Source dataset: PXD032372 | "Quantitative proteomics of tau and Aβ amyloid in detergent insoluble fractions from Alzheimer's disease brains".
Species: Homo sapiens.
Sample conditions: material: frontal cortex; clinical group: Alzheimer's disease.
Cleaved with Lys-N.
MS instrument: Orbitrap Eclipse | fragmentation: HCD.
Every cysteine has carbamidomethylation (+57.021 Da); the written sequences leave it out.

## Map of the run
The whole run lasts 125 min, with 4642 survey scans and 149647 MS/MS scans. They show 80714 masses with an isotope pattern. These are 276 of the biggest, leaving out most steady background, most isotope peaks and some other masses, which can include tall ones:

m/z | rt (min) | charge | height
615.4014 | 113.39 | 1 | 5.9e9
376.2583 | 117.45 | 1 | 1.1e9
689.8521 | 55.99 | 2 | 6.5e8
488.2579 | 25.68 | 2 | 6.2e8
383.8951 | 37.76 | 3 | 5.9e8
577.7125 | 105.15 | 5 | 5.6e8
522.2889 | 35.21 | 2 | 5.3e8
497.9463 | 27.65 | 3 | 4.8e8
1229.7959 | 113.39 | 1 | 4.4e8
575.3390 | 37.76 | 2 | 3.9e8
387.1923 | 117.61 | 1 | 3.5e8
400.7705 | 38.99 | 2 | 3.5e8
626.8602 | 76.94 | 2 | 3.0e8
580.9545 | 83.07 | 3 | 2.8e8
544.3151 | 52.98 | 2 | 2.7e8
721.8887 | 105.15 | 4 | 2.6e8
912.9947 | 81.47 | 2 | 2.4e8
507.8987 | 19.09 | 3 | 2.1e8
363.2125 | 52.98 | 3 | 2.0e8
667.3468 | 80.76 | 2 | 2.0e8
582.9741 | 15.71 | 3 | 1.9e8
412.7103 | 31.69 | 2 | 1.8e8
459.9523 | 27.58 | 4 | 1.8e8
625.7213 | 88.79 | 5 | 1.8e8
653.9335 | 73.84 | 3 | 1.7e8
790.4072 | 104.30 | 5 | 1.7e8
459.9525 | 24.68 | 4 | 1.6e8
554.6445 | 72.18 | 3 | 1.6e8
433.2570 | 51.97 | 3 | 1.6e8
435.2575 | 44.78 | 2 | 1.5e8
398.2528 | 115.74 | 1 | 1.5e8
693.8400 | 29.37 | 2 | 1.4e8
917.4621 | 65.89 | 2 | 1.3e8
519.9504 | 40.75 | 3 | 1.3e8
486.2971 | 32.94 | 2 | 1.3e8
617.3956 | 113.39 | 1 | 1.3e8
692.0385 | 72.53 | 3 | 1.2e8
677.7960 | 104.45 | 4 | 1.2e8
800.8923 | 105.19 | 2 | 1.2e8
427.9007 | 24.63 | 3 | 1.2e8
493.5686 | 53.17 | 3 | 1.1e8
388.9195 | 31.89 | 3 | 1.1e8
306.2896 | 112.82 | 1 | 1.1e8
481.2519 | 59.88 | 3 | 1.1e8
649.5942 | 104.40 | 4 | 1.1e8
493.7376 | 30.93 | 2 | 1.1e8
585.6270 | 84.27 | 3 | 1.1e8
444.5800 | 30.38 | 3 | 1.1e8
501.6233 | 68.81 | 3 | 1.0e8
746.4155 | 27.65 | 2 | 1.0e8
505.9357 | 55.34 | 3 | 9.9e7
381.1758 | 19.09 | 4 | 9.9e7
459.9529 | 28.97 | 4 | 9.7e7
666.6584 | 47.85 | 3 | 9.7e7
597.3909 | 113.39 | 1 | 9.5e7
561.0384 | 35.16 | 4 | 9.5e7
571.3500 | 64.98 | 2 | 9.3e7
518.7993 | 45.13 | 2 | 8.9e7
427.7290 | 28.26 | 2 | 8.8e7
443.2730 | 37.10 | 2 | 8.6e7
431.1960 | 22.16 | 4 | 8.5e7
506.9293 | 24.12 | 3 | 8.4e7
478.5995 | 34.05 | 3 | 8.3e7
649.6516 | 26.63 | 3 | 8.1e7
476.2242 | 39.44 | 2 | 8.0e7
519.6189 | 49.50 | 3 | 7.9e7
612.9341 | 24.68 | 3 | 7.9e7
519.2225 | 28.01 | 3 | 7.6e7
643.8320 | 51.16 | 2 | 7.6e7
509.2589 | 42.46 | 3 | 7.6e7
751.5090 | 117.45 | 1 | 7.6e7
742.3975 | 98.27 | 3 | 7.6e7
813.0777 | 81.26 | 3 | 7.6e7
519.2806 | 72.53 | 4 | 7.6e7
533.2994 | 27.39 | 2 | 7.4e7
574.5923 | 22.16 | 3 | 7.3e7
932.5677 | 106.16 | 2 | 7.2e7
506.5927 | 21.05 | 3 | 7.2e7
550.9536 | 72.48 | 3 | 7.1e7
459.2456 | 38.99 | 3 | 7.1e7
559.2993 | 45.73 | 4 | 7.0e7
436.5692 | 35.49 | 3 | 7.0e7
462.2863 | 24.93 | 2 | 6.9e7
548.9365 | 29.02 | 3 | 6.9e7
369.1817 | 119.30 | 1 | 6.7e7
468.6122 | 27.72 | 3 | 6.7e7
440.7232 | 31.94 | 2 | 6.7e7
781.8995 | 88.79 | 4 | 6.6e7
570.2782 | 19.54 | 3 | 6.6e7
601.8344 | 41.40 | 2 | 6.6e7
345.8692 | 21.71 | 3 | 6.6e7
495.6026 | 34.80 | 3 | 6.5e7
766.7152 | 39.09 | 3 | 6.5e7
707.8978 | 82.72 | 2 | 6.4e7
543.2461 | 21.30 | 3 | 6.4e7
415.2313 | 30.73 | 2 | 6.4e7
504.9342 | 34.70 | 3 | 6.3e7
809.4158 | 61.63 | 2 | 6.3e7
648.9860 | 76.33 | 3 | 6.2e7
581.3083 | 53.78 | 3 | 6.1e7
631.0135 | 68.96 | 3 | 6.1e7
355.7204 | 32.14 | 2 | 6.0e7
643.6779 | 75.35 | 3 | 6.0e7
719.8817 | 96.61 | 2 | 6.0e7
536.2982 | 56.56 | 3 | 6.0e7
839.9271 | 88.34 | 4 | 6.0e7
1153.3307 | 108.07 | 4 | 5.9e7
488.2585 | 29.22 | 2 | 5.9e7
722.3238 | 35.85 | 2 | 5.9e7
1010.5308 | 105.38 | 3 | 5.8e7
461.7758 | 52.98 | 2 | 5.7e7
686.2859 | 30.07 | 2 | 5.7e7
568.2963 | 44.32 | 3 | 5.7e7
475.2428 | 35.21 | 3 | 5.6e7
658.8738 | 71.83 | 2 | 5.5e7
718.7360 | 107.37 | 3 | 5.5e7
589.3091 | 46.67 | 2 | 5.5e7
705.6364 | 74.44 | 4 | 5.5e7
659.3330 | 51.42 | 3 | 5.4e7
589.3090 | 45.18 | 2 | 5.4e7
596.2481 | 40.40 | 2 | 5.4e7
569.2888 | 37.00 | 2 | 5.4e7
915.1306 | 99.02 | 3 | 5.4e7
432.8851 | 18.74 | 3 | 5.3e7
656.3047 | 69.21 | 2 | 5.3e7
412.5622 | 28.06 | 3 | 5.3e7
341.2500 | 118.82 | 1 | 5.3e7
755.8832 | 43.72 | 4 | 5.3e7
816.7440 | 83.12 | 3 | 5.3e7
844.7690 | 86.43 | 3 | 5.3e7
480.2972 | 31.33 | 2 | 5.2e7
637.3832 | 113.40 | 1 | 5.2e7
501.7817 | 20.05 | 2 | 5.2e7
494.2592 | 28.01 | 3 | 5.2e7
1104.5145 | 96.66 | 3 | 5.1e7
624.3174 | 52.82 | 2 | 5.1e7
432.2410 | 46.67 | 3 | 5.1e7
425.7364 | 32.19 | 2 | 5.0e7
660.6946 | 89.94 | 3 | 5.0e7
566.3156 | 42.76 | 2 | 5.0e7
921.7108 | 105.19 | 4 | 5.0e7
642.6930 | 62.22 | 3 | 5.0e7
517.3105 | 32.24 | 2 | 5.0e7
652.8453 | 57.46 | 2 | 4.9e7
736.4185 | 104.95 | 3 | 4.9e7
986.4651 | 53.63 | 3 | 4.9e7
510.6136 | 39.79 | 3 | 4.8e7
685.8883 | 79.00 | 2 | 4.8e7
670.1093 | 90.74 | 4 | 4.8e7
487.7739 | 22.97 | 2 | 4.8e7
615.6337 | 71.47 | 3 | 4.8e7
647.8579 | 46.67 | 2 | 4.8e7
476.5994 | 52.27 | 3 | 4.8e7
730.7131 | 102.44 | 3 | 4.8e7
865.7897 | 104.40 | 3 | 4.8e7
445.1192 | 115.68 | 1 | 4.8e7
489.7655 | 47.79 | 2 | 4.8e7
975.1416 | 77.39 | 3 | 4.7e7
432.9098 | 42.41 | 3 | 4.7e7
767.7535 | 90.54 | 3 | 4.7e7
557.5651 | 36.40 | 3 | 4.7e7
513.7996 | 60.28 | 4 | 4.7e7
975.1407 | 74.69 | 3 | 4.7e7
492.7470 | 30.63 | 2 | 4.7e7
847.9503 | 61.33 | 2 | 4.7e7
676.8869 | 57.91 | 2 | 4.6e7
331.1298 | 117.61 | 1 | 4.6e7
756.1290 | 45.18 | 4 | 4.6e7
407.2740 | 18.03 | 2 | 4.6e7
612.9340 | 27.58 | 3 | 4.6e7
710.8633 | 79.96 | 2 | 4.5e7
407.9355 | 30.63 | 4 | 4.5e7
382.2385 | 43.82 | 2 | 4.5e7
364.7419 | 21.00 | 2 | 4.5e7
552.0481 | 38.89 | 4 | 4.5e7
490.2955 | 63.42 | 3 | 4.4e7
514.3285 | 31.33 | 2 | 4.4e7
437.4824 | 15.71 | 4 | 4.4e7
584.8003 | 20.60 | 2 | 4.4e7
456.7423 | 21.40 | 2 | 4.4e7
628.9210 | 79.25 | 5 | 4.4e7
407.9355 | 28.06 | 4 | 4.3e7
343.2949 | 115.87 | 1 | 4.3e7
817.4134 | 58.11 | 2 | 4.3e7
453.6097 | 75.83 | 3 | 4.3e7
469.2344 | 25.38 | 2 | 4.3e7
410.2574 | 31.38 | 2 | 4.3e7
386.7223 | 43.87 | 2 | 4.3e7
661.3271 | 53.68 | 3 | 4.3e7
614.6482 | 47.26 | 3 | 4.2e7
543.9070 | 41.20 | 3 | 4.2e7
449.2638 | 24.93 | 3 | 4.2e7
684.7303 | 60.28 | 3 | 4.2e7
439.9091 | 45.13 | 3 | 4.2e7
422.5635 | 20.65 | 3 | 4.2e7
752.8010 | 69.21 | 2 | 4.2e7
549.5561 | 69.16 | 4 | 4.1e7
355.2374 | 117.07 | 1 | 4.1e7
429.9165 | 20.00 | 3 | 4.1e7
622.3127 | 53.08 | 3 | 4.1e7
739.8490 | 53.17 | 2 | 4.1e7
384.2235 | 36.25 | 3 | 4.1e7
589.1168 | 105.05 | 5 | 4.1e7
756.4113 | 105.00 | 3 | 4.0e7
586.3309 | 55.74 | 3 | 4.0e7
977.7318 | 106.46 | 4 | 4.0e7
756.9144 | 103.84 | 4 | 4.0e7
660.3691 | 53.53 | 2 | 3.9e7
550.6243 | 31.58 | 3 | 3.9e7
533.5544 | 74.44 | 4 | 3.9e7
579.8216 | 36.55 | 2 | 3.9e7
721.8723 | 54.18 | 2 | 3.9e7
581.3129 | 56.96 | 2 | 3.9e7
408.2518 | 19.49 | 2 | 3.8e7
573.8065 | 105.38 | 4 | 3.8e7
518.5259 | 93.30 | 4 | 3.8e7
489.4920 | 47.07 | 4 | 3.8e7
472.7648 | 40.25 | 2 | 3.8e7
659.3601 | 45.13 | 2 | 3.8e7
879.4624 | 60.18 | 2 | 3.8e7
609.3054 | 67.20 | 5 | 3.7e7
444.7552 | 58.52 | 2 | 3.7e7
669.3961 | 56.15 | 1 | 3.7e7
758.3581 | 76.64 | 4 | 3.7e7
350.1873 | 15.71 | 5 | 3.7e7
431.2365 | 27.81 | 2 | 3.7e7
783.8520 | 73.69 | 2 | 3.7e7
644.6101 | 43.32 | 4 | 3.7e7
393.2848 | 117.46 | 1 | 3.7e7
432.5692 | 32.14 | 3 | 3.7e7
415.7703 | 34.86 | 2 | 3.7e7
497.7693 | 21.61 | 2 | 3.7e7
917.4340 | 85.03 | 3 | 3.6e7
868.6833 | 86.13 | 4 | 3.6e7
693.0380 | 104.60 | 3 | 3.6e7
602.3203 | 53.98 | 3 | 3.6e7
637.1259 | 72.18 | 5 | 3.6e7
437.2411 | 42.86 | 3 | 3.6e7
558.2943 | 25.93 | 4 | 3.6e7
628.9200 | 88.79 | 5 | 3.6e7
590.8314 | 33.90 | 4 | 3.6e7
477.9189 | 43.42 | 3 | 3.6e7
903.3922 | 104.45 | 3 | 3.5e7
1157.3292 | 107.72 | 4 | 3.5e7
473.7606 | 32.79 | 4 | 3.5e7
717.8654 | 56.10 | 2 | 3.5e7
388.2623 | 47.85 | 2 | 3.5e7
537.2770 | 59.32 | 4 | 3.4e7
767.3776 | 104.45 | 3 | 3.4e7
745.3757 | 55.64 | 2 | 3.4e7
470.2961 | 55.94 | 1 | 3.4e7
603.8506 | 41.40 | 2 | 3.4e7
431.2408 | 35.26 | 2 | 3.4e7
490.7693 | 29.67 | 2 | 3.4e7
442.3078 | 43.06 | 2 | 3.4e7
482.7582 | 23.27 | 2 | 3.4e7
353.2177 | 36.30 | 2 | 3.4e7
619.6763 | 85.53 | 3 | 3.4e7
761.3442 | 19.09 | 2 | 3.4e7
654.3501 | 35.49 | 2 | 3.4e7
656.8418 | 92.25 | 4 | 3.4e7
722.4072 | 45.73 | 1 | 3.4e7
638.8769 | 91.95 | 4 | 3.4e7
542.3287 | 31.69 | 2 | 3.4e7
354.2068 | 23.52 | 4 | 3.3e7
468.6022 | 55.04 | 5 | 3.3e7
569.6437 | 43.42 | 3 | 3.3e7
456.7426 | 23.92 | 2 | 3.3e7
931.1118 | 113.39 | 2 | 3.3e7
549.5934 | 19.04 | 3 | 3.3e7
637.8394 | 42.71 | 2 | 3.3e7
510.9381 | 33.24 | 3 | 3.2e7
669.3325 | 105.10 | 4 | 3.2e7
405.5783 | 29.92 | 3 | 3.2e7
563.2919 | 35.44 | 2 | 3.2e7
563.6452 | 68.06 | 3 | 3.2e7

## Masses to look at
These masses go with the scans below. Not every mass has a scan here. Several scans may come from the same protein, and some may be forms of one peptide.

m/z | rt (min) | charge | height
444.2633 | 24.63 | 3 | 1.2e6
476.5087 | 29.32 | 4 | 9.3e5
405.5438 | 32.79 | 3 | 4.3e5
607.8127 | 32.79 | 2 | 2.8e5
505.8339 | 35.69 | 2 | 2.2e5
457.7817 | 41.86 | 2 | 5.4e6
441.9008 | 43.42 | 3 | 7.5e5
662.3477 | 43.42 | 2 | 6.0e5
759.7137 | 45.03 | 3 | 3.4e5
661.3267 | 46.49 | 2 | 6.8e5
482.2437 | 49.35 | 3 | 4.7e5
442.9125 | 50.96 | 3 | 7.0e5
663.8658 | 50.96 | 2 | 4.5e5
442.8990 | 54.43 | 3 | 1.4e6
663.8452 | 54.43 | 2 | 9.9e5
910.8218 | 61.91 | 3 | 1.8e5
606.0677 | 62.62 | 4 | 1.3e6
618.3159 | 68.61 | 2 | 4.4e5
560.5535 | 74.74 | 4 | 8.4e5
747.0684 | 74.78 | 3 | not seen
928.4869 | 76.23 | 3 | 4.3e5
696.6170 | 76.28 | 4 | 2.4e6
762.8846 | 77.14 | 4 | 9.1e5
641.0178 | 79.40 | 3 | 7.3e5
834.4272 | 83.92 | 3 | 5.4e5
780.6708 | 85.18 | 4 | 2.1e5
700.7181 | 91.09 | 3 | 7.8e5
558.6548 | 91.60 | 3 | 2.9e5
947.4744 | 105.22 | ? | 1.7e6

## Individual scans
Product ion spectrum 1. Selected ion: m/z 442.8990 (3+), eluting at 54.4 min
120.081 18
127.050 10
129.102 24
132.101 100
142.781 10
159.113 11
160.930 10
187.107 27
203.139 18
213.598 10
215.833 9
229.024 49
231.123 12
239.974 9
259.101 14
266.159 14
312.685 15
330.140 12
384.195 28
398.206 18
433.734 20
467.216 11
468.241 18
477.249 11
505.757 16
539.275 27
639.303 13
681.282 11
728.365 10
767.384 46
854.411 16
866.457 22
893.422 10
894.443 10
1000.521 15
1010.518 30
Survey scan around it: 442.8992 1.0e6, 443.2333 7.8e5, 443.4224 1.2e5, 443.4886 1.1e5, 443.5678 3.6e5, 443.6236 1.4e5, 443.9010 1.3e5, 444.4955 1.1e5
Call: KHCILDVSGNAI (secure, 99%)
Protein: Disks large homolog 2 (DLG2, Q15700) (or a close relative)
Peak assignments: y1 at 132.101, b6 at 767.384, b9 at 1010.518, b6^2 at 384.195, int VS at 187.107, b4 at 539.275, b7 at 866.457, b7^2 at 433.734, b8-H2O^2 at 468.241, y2 at 203.139, b9^2 at 505.757, b2 at 266.159, int SGN at 259.101, int SGNA at 330.140, int VS-CO at 159.113, b8^2 at 477.249, b3^2 at 213.598

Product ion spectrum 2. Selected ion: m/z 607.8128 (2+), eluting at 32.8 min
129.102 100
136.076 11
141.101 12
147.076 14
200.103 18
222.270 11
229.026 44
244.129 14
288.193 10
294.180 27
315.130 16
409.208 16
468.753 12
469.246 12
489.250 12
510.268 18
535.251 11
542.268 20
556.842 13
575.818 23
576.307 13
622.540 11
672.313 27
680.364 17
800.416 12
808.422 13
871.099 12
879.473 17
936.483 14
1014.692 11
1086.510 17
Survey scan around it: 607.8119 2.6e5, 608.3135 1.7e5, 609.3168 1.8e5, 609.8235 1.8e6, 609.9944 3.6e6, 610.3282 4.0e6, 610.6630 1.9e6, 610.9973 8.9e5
Call: KDSIVHQAGM(+15.99)L (secure, 99%)
Protein: Actin-related protein 2/3 complex subunit 2 (ARPC2, O15144)
Peak assignments: y6 at 672.313, b10^2 at 542.268, b8 at 879.473, b6 at 680.364, y10 at 1086.510, b2 at 244.129, b9 at 936.483, b7 at 808.422, b9^2 at 468.753, y5 at 535.251

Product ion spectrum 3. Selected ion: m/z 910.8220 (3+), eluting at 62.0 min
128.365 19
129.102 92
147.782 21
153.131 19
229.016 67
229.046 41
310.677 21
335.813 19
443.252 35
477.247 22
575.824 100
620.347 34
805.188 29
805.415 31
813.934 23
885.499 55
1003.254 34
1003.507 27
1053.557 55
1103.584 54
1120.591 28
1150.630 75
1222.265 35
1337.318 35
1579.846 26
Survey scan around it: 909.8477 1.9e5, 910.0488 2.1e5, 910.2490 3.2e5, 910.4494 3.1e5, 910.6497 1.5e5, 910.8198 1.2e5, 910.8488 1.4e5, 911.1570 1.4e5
Call: KISPSGPGGPGPAPGPGPAPPAPPAPPPRGP via the M+1 peak (uncertain, 60%)
Protein: SH3 and multiple ankyrin repeat domains protein 3 (SHANK3, Q9BYB0), if the peptide is right
Peak assignments: y12^2 at 575.824, y12 at 1150.630, y9 at 885.499, b13 at 1103.584, y9^2 at 443.252, y6 at 620.347, y18-NH3^2 at 805.415, b19 at 1579.846, y18^2 at 813.934, int PGPAPG at 477.247, y6^2 at 310.677

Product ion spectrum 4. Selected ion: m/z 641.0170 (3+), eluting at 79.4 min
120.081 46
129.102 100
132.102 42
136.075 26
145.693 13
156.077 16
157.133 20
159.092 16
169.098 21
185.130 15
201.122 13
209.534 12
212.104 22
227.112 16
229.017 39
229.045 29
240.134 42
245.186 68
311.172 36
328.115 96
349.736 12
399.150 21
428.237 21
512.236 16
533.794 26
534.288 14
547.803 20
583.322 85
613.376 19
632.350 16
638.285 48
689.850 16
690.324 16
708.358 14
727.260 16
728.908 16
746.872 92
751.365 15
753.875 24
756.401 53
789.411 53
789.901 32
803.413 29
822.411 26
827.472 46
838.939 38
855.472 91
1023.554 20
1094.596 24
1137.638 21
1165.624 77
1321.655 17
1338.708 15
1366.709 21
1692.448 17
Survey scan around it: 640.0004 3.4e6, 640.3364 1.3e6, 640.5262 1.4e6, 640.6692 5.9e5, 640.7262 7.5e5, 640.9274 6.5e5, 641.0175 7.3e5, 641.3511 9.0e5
Call: KREEAAAVPAAAPDDLALL (secure, 99%)
Protein: Protein LYRIC (MTDH, Q86UE4)
Peak assignments: int PDD at 328.115, b15^2 at 746.872, b8 at 855.472, b12^2 at 583.322, b12 at 1165.624, y2 at 245.186, b7 at 756.401, a8 at 827.472, y1 at 132.102, int PAA at 240.134, b17^2 at 838.939, int PAAA at 311.172, b16^2 at 803.413, b11 at 1094.596, b8^2 at 428.237, int APDD at 399.150, a12 at 1137.638, b11^2 at 547.803, b10 at 1023.554, int PDDLA at 512.236

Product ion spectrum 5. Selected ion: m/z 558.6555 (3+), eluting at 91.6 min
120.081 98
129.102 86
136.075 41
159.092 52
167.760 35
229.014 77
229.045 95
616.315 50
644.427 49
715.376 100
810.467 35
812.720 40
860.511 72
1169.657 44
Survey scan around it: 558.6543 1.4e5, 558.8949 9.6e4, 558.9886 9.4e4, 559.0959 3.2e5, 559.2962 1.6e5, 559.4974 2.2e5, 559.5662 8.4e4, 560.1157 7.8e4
Call: KCVDLVVSELATVIK (probable, 90%)
Protein: Isoform 3 of Dynamin-2 (DNM2, P50570-3)
Peak assignments: b6 at 715.376, y1-H2O at 129.102, y8 at 860.511, b5 at 616.315, y6 at 644.427

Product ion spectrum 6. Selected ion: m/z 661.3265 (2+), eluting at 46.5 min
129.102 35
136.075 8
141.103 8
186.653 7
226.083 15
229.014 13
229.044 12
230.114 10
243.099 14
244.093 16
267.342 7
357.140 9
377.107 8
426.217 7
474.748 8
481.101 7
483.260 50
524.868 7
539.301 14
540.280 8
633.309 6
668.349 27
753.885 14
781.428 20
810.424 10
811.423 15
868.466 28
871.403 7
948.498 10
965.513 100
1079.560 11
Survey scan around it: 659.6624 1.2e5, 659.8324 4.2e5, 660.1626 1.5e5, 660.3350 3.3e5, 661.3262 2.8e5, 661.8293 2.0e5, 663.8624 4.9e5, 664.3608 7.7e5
Call: (+42.01)-AENPSLENHRI (secure, 99%)
Protein: Importin subunit alpha-4 (KPNA3, O00505)
Peak assignments: y8 at 965.513, y8^2 at 483.260, y7 at 868.466, y5 at 668.349, y6 at 781.428, int EN at 244.093, int EN-H2O at 226.083, b2 at 243.099, y4 at 539.301, y9 at 1079.560, y8-NH3 at 948.498, b3 at 357.140, y8-NH3^2 at 474.748, y9^2 at 540.280, y7-NH3^2 at 426.217

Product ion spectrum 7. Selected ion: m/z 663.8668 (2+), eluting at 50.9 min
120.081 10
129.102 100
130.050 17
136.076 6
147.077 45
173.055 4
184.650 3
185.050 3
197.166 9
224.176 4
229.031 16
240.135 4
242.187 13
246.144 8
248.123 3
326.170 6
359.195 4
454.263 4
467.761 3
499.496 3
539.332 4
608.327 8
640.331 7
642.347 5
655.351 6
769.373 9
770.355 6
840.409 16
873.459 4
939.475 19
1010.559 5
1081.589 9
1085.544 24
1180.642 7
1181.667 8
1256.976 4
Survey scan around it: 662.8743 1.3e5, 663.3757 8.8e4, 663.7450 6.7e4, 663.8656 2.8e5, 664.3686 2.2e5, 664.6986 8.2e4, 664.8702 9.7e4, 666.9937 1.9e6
Call: KLPDLKDAEAVQ (probable, 90%)
Protein: Mitochondrial import receptor subunit TOM20 homolog (TOMM20, Q15388)
Peak assignments: y1 at 147.077, y10 at 1085.544, y1-NH3 at 130.050, b2 at 242.187, b10 at 1081.589, y2 at 246.144, b11 at 1180.642, int PDLKDA at 640.331, prec-NH3^2 at 655.351, int LPD at 326.170, b9 at 1010.559, b4 at 454.263, y8 at 873.459, b2-H2O at 224.176

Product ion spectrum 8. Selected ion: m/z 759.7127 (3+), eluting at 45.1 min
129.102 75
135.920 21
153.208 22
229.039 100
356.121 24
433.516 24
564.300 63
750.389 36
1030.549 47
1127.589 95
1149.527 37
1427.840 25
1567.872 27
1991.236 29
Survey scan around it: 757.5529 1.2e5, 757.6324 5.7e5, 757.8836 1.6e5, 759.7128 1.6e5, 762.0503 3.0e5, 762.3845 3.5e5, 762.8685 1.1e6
Call: KSDSDKSSSQVPPILQETDKS via the M+1 peak (uncertain, 60%)
Protein: Protein LYRIC (MTDH, Q86UE4), if the peptide is right
Peak assignments: y10 at 1127.589, y10^2 at 564.300, y9 at 1030.549, b11 at 1149.527

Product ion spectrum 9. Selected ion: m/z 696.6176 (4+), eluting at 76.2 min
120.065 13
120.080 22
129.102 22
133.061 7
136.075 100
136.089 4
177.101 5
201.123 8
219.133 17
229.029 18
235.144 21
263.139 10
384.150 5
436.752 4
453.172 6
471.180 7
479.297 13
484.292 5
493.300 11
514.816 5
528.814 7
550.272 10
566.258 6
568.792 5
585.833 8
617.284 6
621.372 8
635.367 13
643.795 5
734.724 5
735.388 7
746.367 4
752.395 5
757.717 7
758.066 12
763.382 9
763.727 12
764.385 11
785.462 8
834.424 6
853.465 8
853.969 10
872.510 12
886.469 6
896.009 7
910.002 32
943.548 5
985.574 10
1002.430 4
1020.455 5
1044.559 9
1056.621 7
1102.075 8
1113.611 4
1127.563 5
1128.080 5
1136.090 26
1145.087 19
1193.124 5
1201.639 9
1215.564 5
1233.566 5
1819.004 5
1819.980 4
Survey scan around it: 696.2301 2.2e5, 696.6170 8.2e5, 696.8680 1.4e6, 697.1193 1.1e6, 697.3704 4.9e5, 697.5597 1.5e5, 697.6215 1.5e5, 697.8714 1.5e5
Call: KGPKGLGFSIAGGVGNQHIPGDNSIYVT (secure, 99%)
Protein: Disks large homolog 2 (DLG2, Q15700) (or a close relative)
Peak assignments: imm(Y) at 136.075, b19^2 at 910.002, b24-H2O^2 at 1136.090, imm(F) at 120.080, int YV-CO at 235.144, b24^2 at 1145.087, y2 at 219.133, b14^2 at 635.367, y1 at 120.065, b9 at 872.510, b24^3 at 763.727, b10^2 at 493.300, b18^2 M+1 at 853.969, b10 at 985.574, int YV at 263.139, b25^2 at 1201.639, b22^2 at 1044.559, b8 at 785.462, b18^2 at 853.465, b7-NH3 at 621.372, y2-H2O at 201.123, b13^2 at 585.833, b11^2 at 528.814, int PGDNS at 471.180, b11 at 1056.621, y25^3 at 834.424, b10-H2O^2 at 484.292, int PGDN at 384.150, b19 at 1819.004, b25-NH3^2 at 1193.124, b23^3 at 734.724, b9^2 at 436.752

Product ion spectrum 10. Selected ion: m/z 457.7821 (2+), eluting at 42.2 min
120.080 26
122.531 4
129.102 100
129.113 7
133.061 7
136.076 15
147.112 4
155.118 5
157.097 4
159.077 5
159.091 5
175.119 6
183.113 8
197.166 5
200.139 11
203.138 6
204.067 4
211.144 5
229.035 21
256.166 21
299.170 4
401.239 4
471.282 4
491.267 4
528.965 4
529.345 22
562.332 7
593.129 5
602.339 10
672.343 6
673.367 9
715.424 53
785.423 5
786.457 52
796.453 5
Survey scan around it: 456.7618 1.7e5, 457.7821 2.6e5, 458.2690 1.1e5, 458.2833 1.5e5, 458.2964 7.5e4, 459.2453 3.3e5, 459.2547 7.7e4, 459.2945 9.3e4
Call: no reliable match

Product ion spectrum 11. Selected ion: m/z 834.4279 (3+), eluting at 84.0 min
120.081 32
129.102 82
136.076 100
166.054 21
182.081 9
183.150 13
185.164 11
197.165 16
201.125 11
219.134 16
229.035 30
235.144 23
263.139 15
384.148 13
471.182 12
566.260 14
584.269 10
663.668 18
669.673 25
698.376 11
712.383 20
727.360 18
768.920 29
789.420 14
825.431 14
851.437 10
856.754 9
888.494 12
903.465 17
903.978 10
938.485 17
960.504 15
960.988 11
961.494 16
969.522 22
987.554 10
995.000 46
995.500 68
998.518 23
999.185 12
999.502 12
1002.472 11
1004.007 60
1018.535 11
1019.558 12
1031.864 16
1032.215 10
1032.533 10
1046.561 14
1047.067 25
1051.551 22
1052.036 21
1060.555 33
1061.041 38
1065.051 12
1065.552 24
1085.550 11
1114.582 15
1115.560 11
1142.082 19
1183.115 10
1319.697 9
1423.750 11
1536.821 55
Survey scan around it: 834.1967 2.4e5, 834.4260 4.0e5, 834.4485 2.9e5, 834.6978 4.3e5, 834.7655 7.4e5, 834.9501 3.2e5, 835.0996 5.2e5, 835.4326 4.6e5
Against scan 9, this peptide measures about 282.18 Da lighter. Shared peaks include that scan's y2. Shifted by that mass, divided by the ion's charge: scan 9's b18^2 to 712.383 (b15^2 here), b19 to 1536.821 (b16 here), b19^2 to 768.920 (b16^2 here), b22^2 to 903.465 (b19^2 here), b24^2 to 1004.007 (b21^2 here).
Call: KGLGFSIAGGVGNQHIPGDNSIYVT (probable, 90%)
Protein: Disks large homolog 2 (DLG2, Q15700) (or a close relative)
Peak assignments: imm(Y) at 136.076, b21-NH3^2 at 995.500, b21^2 at 1004.007, b16 at 1536.821, b21-H2O^2 at 995.000, b22^2 at 1060.555, imm(F) at 120.081, b16^2 at 768.920, int YV-CO at 235.144, b22-H2O^2 at 1051.551, b22-NH3^2 at 1052.036, b15^2 at 712.383, b23^2 at 1142.082, b19^2 at 903.465, y2 at 219.134, b20^2 at 960.504, int YV at 263.139, int PGDNS at 471.182, b10 at 888.494, y2-H2O at 201.125, b15 at 1423.750, int PGDNSI at 584.269, b24-NH3^2 at 1183.115, b11 at 987.554

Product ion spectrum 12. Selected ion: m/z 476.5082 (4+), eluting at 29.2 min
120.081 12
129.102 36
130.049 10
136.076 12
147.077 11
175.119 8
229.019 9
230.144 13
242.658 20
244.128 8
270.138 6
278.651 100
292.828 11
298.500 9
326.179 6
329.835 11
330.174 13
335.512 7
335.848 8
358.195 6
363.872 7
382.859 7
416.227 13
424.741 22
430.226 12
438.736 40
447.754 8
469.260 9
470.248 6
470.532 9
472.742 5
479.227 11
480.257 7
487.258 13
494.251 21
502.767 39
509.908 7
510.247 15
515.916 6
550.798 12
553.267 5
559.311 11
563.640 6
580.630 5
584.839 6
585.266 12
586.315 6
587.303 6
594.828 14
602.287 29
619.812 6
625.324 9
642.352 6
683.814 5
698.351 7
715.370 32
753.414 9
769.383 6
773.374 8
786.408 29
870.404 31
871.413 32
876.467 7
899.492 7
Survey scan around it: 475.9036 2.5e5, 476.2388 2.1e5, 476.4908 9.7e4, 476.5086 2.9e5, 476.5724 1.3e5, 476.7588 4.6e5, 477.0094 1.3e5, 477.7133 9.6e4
Call: KERVEPHQLAIDRPSQ (secure, 99%)
Protein: Alpha-tubulin N-acetyltransferase 1 (ATAT1, Q5SQI0)
Peak assignments: b7^2 at 438.736, b8^2 at 502.767, y6 at 715.370, y5 at 602.287, y7 at 786.408, b8-NH3^2 at 494.251, b10^2 at 594.828, y4 at 487.258, b9-NH3^2 at 550.798, y5-NH3 at 585.266, b7-NH3^2 at 430.226, y1 at 147.077, b7^3 at 292.828, b9^2 at 559.311, y1-NH3 at 130.049, y4-H2O at 469.260, b5-NH3 at 625.324, b8^3 M+1 at 335.848, b8^3 at 335.512, b7 at 876.467, y8 at 899.492, y6-NH3 at 698.351, y7-NH3 at 769.383, b5 at 642.352, y6^2 at 358.195, b15^3 at 586.315

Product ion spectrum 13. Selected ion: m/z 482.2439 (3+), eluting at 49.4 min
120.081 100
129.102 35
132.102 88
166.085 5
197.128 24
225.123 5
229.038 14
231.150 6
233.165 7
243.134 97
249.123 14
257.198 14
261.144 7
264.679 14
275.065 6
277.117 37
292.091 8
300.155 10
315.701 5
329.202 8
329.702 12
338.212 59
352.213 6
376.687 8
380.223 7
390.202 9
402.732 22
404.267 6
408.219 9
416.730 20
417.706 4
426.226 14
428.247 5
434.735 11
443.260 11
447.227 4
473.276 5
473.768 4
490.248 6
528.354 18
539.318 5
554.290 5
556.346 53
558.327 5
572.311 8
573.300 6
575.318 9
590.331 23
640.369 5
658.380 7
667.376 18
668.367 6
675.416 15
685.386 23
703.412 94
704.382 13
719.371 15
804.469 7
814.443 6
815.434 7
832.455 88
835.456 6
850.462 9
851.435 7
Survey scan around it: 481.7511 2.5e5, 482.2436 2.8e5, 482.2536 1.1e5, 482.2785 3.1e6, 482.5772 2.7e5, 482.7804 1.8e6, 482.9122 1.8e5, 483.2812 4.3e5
Call: KGDSHLNVQVSNF (uncertain, 55%)
Protein: Protein LYRIC (MTDH, Q86UE4), if the peptide is right
Peak assignments: imm(F) at 120.081, b8^2 at 426.226, b7^2 at 376.687, b8 at 851.435, b9^2 at 490.248, y1 at 166.085, b8-NH3^2 at 417.706

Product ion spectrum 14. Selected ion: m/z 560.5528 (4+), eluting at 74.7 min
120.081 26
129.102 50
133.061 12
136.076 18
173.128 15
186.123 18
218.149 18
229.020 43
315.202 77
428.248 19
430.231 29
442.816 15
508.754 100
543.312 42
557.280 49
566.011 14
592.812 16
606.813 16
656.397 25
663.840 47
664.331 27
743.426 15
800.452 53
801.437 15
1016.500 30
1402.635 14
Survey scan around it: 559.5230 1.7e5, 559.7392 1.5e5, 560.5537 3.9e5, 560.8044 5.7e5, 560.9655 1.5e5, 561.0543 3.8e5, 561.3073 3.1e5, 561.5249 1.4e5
Call: KDTRSLGEEPVGGLGSLLDPAK (secure, 99%)
Protein: SH3 and multiple ankyrin repeat domains protein 3 (SHANK3, Q9BYB0)
Peak assignments: b9^2 at 508.754, y3 at 315.202, y8 at 800.452, y1-H2O at 129.102, b10^2 at 557.280, b13^2 at 663.840, y5 at 543.312, b9 at 1016.500, y4 at 430.231, y6 at 656.397, y2 at 218.149, b11^2 at 606.813, y7 at 743.426

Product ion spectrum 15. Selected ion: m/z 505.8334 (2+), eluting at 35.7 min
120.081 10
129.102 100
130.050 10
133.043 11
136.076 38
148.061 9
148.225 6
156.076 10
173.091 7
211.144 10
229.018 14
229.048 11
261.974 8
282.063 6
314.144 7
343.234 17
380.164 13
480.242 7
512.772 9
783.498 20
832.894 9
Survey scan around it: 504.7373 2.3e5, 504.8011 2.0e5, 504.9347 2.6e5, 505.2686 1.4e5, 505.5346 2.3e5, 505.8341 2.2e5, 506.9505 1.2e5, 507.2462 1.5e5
Call: KVLVVEPVK (probable, 90%)
Protein: Trafficking protein particle complex subunit 14 (TRAPPC14, Q8WVR3)
Peak assignments: y1-H2O at 129.102, y7 at 783.498, y3 at 343.234, b2-NH3 at 211.144

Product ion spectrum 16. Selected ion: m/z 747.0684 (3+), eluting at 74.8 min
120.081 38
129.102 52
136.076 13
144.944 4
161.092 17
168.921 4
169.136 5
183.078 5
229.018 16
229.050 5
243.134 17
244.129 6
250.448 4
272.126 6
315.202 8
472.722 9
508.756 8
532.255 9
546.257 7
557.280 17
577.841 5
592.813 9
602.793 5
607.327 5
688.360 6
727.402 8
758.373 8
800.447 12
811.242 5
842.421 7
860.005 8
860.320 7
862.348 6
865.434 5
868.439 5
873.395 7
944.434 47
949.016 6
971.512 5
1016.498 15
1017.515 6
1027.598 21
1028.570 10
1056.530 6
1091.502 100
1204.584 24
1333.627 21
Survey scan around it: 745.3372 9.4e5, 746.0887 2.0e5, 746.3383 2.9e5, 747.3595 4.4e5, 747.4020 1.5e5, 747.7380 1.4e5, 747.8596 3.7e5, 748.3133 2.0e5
The same neutral mass as scan 14, in a different charge state and at about the same time. The peaks in common include scan 14's b9, b9^2, b10^2, y3 and y8.
Call: KDTRSLGEEPVGGLGSLLDPAK (probable, 90%)
Protein: SH3 and multiple ankyrin repeat domains protein 3 (SHANK3, Q9BYB0)
Peak assignments: y1-H2O at 129.102, b10^2 at 557.280, b9 at 1016.498, y8 at 800.447, b9^2 at 508.756, y3 at 315.202, b2 at 244.129

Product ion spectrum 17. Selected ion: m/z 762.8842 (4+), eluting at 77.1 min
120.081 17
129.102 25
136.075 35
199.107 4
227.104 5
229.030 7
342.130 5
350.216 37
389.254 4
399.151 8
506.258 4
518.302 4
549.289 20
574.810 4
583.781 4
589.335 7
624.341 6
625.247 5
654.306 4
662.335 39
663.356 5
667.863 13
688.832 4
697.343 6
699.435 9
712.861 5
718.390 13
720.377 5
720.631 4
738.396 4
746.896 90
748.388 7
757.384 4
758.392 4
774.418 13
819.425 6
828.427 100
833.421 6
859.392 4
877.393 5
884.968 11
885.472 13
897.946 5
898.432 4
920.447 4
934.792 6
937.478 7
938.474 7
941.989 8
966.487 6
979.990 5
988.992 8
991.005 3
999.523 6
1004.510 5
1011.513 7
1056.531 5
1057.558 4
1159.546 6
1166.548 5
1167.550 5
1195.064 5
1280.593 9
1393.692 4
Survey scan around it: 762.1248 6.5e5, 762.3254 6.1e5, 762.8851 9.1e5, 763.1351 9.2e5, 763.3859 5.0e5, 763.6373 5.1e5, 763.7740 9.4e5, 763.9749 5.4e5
Call: KFIEAGQYNDNLYGTSVQSVRFVAERG (secure, 99%)
Protein: Disks large homolog 2 (DLG2, Q15700)
Peak assignments: y15^2 at 828.427, y14^2 at 746.896, imm(Y) at 136.075, imm(F) at 120.081, y16^2 M+1 at 885.472, y13^2 at 718.390, y12^2 at 667.863, b7 at 774.418, y16^2 at 884.968, b11 at 1280.593, y17^2 at 941.989, b8 M+1 at 938.474, b5 at 589.335, b8 at 937.478, y15-H2O^2 at 819.425, b12^2 at 697.343, y11^2 at 624.341, y18^2 at 999.523, b10 M+1 at 1167.550, y19^2 at 1056.531, b10 at 1166.548, b8-NH3 at 920.447, b3 at 389.254, b10^2 at 583.781, b12-NH3^2 at 688.832, prec-H2O^4 at 758.392, b12 at 1393.692, b4 at 518.302, y14-NH3^2 at 738.396, y10^2 at 574.810, b7-NH3 at 757.384, y18-NH3^2 at 991.005

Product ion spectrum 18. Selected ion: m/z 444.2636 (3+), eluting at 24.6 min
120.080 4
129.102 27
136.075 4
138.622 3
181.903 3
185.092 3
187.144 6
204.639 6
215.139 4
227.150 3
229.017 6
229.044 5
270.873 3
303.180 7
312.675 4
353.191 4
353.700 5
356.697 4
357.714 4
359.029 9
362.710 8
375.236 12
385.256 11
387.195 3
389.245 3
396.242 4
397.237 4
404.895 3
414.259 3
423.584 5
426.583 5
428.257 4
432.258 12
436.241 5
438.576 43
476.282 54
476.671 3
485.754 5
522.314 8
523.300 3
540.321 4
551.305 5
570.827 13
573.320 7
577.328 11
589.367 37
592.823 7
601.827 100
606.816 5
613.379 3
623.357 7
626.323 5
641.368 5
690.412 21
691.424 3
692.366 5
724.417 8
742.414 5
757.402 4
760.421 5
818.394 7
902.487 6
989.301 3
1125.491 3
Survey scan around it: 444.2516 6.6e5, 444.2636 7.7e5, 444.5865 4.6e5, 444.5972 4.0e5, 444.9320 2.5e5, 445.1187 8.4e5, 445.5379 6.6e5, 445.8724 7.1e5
Call: KRAPSTTLTLRS (secure, 99%)
Protein: SH3 and multiple ankyrin repeat domains protein 3 (SHANK3, Q9BYB0)
Peak assignments: y4 at 476.282, y5 at 589.367, y6 at 690.412, y3 at 375.236, b7-H2O at 724.417, b7-H2O^2 at 362.710, b5-H2O at 522.314, b6-H2O at 623.357, b6 at 641.368, b7 at 742.414, b6-NH3^2 at 312.675, b5 at 540.321, b8^2 at 428.257, y7^2 at 396.242, b5-NH3 at 523.300, b11^2 at 613.379, b4^2 at 227.150

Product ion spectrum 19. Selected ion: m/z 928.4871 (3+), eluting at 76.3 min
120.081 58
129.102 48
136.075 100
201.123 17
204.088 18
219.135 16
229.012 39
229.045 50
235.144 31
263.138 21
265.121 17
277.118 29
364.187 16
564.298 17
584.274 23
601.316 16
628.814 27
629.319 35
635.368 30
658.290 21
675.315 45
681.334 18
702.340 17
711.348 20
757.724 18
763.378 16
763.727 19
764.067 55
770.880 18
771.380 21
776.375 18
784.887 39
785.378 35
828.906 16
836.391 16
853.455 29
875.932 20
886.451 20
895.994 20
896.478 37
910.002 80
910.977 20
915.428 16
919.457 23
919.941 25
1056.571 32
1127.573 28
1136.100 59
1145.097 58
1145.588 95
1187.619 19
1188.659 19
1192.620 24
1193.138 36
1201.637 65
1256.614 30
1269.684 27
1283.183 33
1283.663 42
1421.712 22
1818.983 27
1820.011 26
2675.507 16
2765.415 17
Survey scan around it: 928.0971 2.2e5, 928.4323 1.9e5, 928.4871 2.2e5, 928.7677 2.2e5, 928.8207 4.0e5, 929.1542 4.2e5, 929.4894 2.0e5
Same neutral mass as scan 9, in a different charge state and at about the same time. Recurring here: scan 9's b14^2, b18^2, b19, b19^2, b24^2, b25^2 and y2.
Call: KGPKGLGFSIAGGVGNQHIPGDNSIYVT (uncertain, 60%)
Protein: Disks large homolog 2 (DLG2, Q15700) (or a close relative), if the peptide is right
Peak assignments: imm(Y) at 136.075, b19^2 at 910.002, b25^2 at 1201.637, b24-H2O^2 at 1136.100, b24^2 at 1145.097, imm(F) at 120.081, b25-NH3^2 at 1193.138, b26^2 at 1283.183, b14^2 at 635.368, b18^2 at 853.455, b19 at 1818.983, b25-H2O^2 at 1192.620, y5-H2O at 564.298, y2-H2O at 201.123, y2 at 219.135, y3-H2O at 364.187

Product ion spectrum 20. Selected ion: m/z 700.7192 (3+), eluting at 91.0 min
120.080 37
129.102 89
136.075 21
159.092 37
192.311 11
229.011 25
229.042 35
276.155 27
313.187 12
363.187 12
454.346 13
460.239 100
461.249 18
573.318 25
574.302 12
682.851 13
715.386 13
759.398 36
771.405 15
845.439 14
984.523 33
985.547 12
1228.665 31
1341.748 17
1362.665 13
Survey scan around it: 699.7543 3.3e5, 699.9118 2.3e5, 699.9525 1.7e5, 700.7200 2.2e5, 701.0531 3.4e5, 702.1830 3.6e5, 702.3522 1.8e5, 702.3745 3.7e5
Call: KLVIEEQSGPFIWIPSKE (probable, 90%)
Protein: Disks large homolog 2 (DLG2, Q15700)
Peak assignments: y4 at 460.239, imm(F) at 120.080, imm(W) at 159.092, y6 at 759.398, b9 at 984.523, b11 at 1228.665, y2 at 276.155, y5 at 573.318, b12 at 1341.748, b4 at 454.346, y3 at 363.187, int PSK at 313.187

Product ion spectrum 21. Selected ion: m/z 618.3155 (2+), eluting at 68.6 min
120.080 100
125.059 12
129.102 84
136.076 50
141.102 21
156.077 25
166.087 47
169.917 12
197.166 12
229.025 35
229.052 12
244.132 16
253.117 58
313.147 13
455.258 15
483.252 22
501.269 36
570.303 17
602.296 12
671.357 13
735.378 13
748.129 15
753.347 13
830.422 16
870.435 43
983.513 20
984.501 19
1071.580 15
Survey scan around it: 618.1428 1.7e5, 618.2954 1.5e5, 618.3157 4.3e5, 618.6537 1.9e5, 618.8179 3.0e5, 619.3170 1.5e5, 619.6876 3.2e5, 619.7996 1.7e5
Call: KDSGLPSQGLSF (probable, 90%)
Protein: Disks large homolog 2 (DLG2, Q15700)
Peak assignments: imm(F) at 120.080, y2 at 253.117, y1 at 166.087, b9 at 870.435, b5 at 501.269, b5-H2O at 483.252, b10 at 983.513, b2 at 244.132, y7 at 735.378, b3-H2O at 313.147

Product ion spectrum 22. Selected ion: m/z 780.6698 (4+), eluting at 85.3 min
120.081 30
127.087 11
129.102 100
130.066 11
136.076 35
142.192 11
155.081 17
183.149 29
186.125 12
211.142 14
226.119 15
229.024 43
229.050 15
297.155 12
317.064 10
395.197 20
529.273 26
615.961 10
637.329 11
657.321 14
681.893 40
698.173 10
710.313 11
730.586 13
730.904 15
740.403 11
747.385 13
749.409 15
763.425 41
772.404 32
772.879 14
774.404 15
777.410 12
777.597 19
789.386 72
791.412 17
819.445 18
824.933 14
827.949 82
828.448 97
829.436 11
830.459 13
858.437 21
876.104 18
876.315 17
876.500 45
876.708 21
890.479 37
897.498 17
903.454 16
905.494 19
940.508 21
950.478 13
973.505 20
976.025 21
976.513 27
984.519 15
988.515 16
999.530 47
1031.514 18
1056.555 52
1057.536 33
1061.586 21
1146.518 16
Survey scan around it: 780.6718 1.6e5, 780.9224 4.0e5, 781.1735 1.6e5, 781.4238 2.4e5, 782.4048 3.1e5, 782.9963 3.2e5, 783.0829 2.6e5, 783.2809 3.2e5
Call: KPGLEARLGAGAAGLYEPGAALGPLPYPERQ (probable, 90%)
Protein: SH3 and multiple ankyrin repeat domains protein 3 (SHANK3, Q9BYB0)
Peak assignments: b17^2 M+1 at 828.448, b17^2 at 827.949, y6 at 789.386, y9 at 1056.555, y8 at 999.530, b16^2 at 763.425, b15^2 at 681.893, imm(Y) at 136.076, y4 at 529.273, b20^2 at 940.508, b21^2 at 976.025, y6^2 at 395.197, b17-NH3^2 at 819.445, int PGA at 226.119, int PGAA at 297.155

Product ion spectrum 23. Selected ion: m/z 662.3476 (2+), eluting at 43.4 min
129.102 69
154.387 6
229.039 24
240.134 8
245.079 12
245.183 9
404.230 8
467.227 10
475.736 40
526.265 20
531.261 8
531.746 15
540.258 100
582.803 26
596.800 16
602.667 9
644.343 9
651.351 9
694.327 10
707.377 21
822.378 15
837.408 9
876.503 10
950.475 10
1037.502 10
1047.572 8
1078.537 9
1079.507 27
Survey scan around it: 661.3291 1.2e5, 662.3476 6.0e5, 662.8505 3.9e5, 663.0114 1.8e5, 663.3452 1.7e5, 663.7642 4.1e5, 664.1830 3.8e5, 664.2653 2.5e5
Call: KELQAHGADELL (probable, 90%)
Protein: Actin-related protein 2/3 complex subunit 2 (ARPC2, O15144)
Peak assignments: b10^2 at 540.258, b9^2 at 475.736, b10 at 1079.507, b6 at 707.377, b11^2 at 596.800, b10-NH3^2 at 531.746, b9 at 950.475, b9-NH3^2 at 467.227, y2 at 245.183, b2-H2O at 240.134

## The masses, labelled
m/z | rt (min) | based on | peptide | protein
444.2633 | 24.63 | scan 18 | KRAPSTTLTLRS | SHANK3
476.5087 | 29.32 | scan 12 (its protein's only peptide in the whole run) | KERVEPHQLAIDRPSQ | ATAT1 (rests on one peptide)
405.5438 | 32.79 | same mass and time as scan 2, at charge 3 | KDSIVHQAGM(+15.99)L | ARPC2
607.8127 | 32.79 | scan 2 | KDSIVHQAGM(+15.99)L | ARPC2
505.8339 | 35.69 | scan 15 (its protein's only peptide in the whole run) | KVLVVEPVK | TRAPPC14 (rests on one peptide)
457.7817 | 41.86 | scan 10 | not assigned | -
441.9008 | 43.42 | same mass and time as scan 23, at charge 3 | KELQAHGADELL | ARPC2
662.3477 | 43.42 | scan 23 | KELQAHGADELL | ARPC2
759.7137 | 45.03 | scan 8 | KSDSDKSSSQVPPILQETDKS via the M+1 peak (uncertain) | MTDH, if the peptide is right
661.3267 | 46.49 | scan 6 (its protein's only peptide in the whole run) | (+42.01)-AENPSLENHRI | KPNA3 (rests on one peptide)
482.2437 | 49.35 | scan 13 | KGDSHLNVQVSNF (uncertain) | MTDH, if the peptide is right
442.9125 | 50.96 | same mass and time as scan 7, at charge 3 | KLPDLKDAEAVQ | TOMM20
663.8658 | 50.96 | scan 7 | KLPDLKDAEAVQ | TOMM20
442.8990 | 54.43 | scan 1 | KHCILDVSGNAI | DLG2 (or a close relative)
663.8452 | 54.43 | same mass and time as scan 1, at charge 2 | KHCILDVSGNAI | DLG2 (or a close relative)
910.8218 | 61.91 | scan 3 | KISPSGPGGPGPAPGPGPAPPAPPAPPPRGP via the M+1 peak (uncertain) | SHANK3, if the peptide is right
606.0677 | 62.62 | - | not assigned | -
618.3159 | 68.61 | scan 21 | KDSGLPSQGLSF | DLG2
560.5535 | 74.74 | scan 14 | KDTRSLGEEPVGGLGSLLDPAK | SHANK3
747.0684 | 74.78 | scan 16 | KDTRSLGEEPVGGLGSLLDPAK | SHANK3
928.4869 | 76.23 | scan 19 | KGPKGLGFSIAGGVGNQHIPGDNSIYVT (uncertain) | DLG2 (or a close relative), if the peptide is right
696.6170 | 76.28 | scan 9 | KGPKGLGFSIAGGVGNQHIPGDNSIYVT | DLG2 (or a close relative)
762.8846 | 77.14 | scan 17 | KFIEAGQYNDNLYGTSVQSVRFVAERG | DLG2
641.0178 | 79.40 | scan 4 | KREEAAAVPAAAPDDLALL | MTDH
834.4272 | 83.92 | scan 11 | KGLGFSIAGGVGNQHIPGDNSIYVT | DLG2 (or a close relative)
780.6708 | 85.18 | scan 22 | KPGLEARLGAGAAGLYEPGAALGPLPYPERQ | SHANK3
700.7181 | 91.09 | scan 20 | KLVIEEQSGPFIWIPSKE | DLG2
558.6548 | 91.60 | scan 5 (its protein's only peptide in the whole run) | KCVDLVVSELATVIK | DNM2 (rests on one peptide)
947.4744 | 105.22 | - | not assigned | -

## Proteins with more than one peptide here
- Scans 1, 9, 11, 17, 20 and 21: 6 peptides of Disks large homolog 2 (DLG2, Q15700). These scans cover residues 198-225, 551-562, 743-781 and 851-868 of its 870 residues. 3 of the peptides could also come from a close relative. Scan 19 may belong here too.
- Scans 2 and 23: 2 peptides of Actin-related protein 2/3 complex subunit 2 (ARPC2, O15144). These scans cover residues 65-76 and 106-116 of its 300 residues.
- Scans 14, 16, 18 and 22: 3 peptides of SH3 and multiple ankyrin repeat domains protein 3 (SHANK3, Q9BYB0). These scans cover residues 757-768, 931-961 and 1581-1602 of its 1806 residues. Scan 3 may belong here too.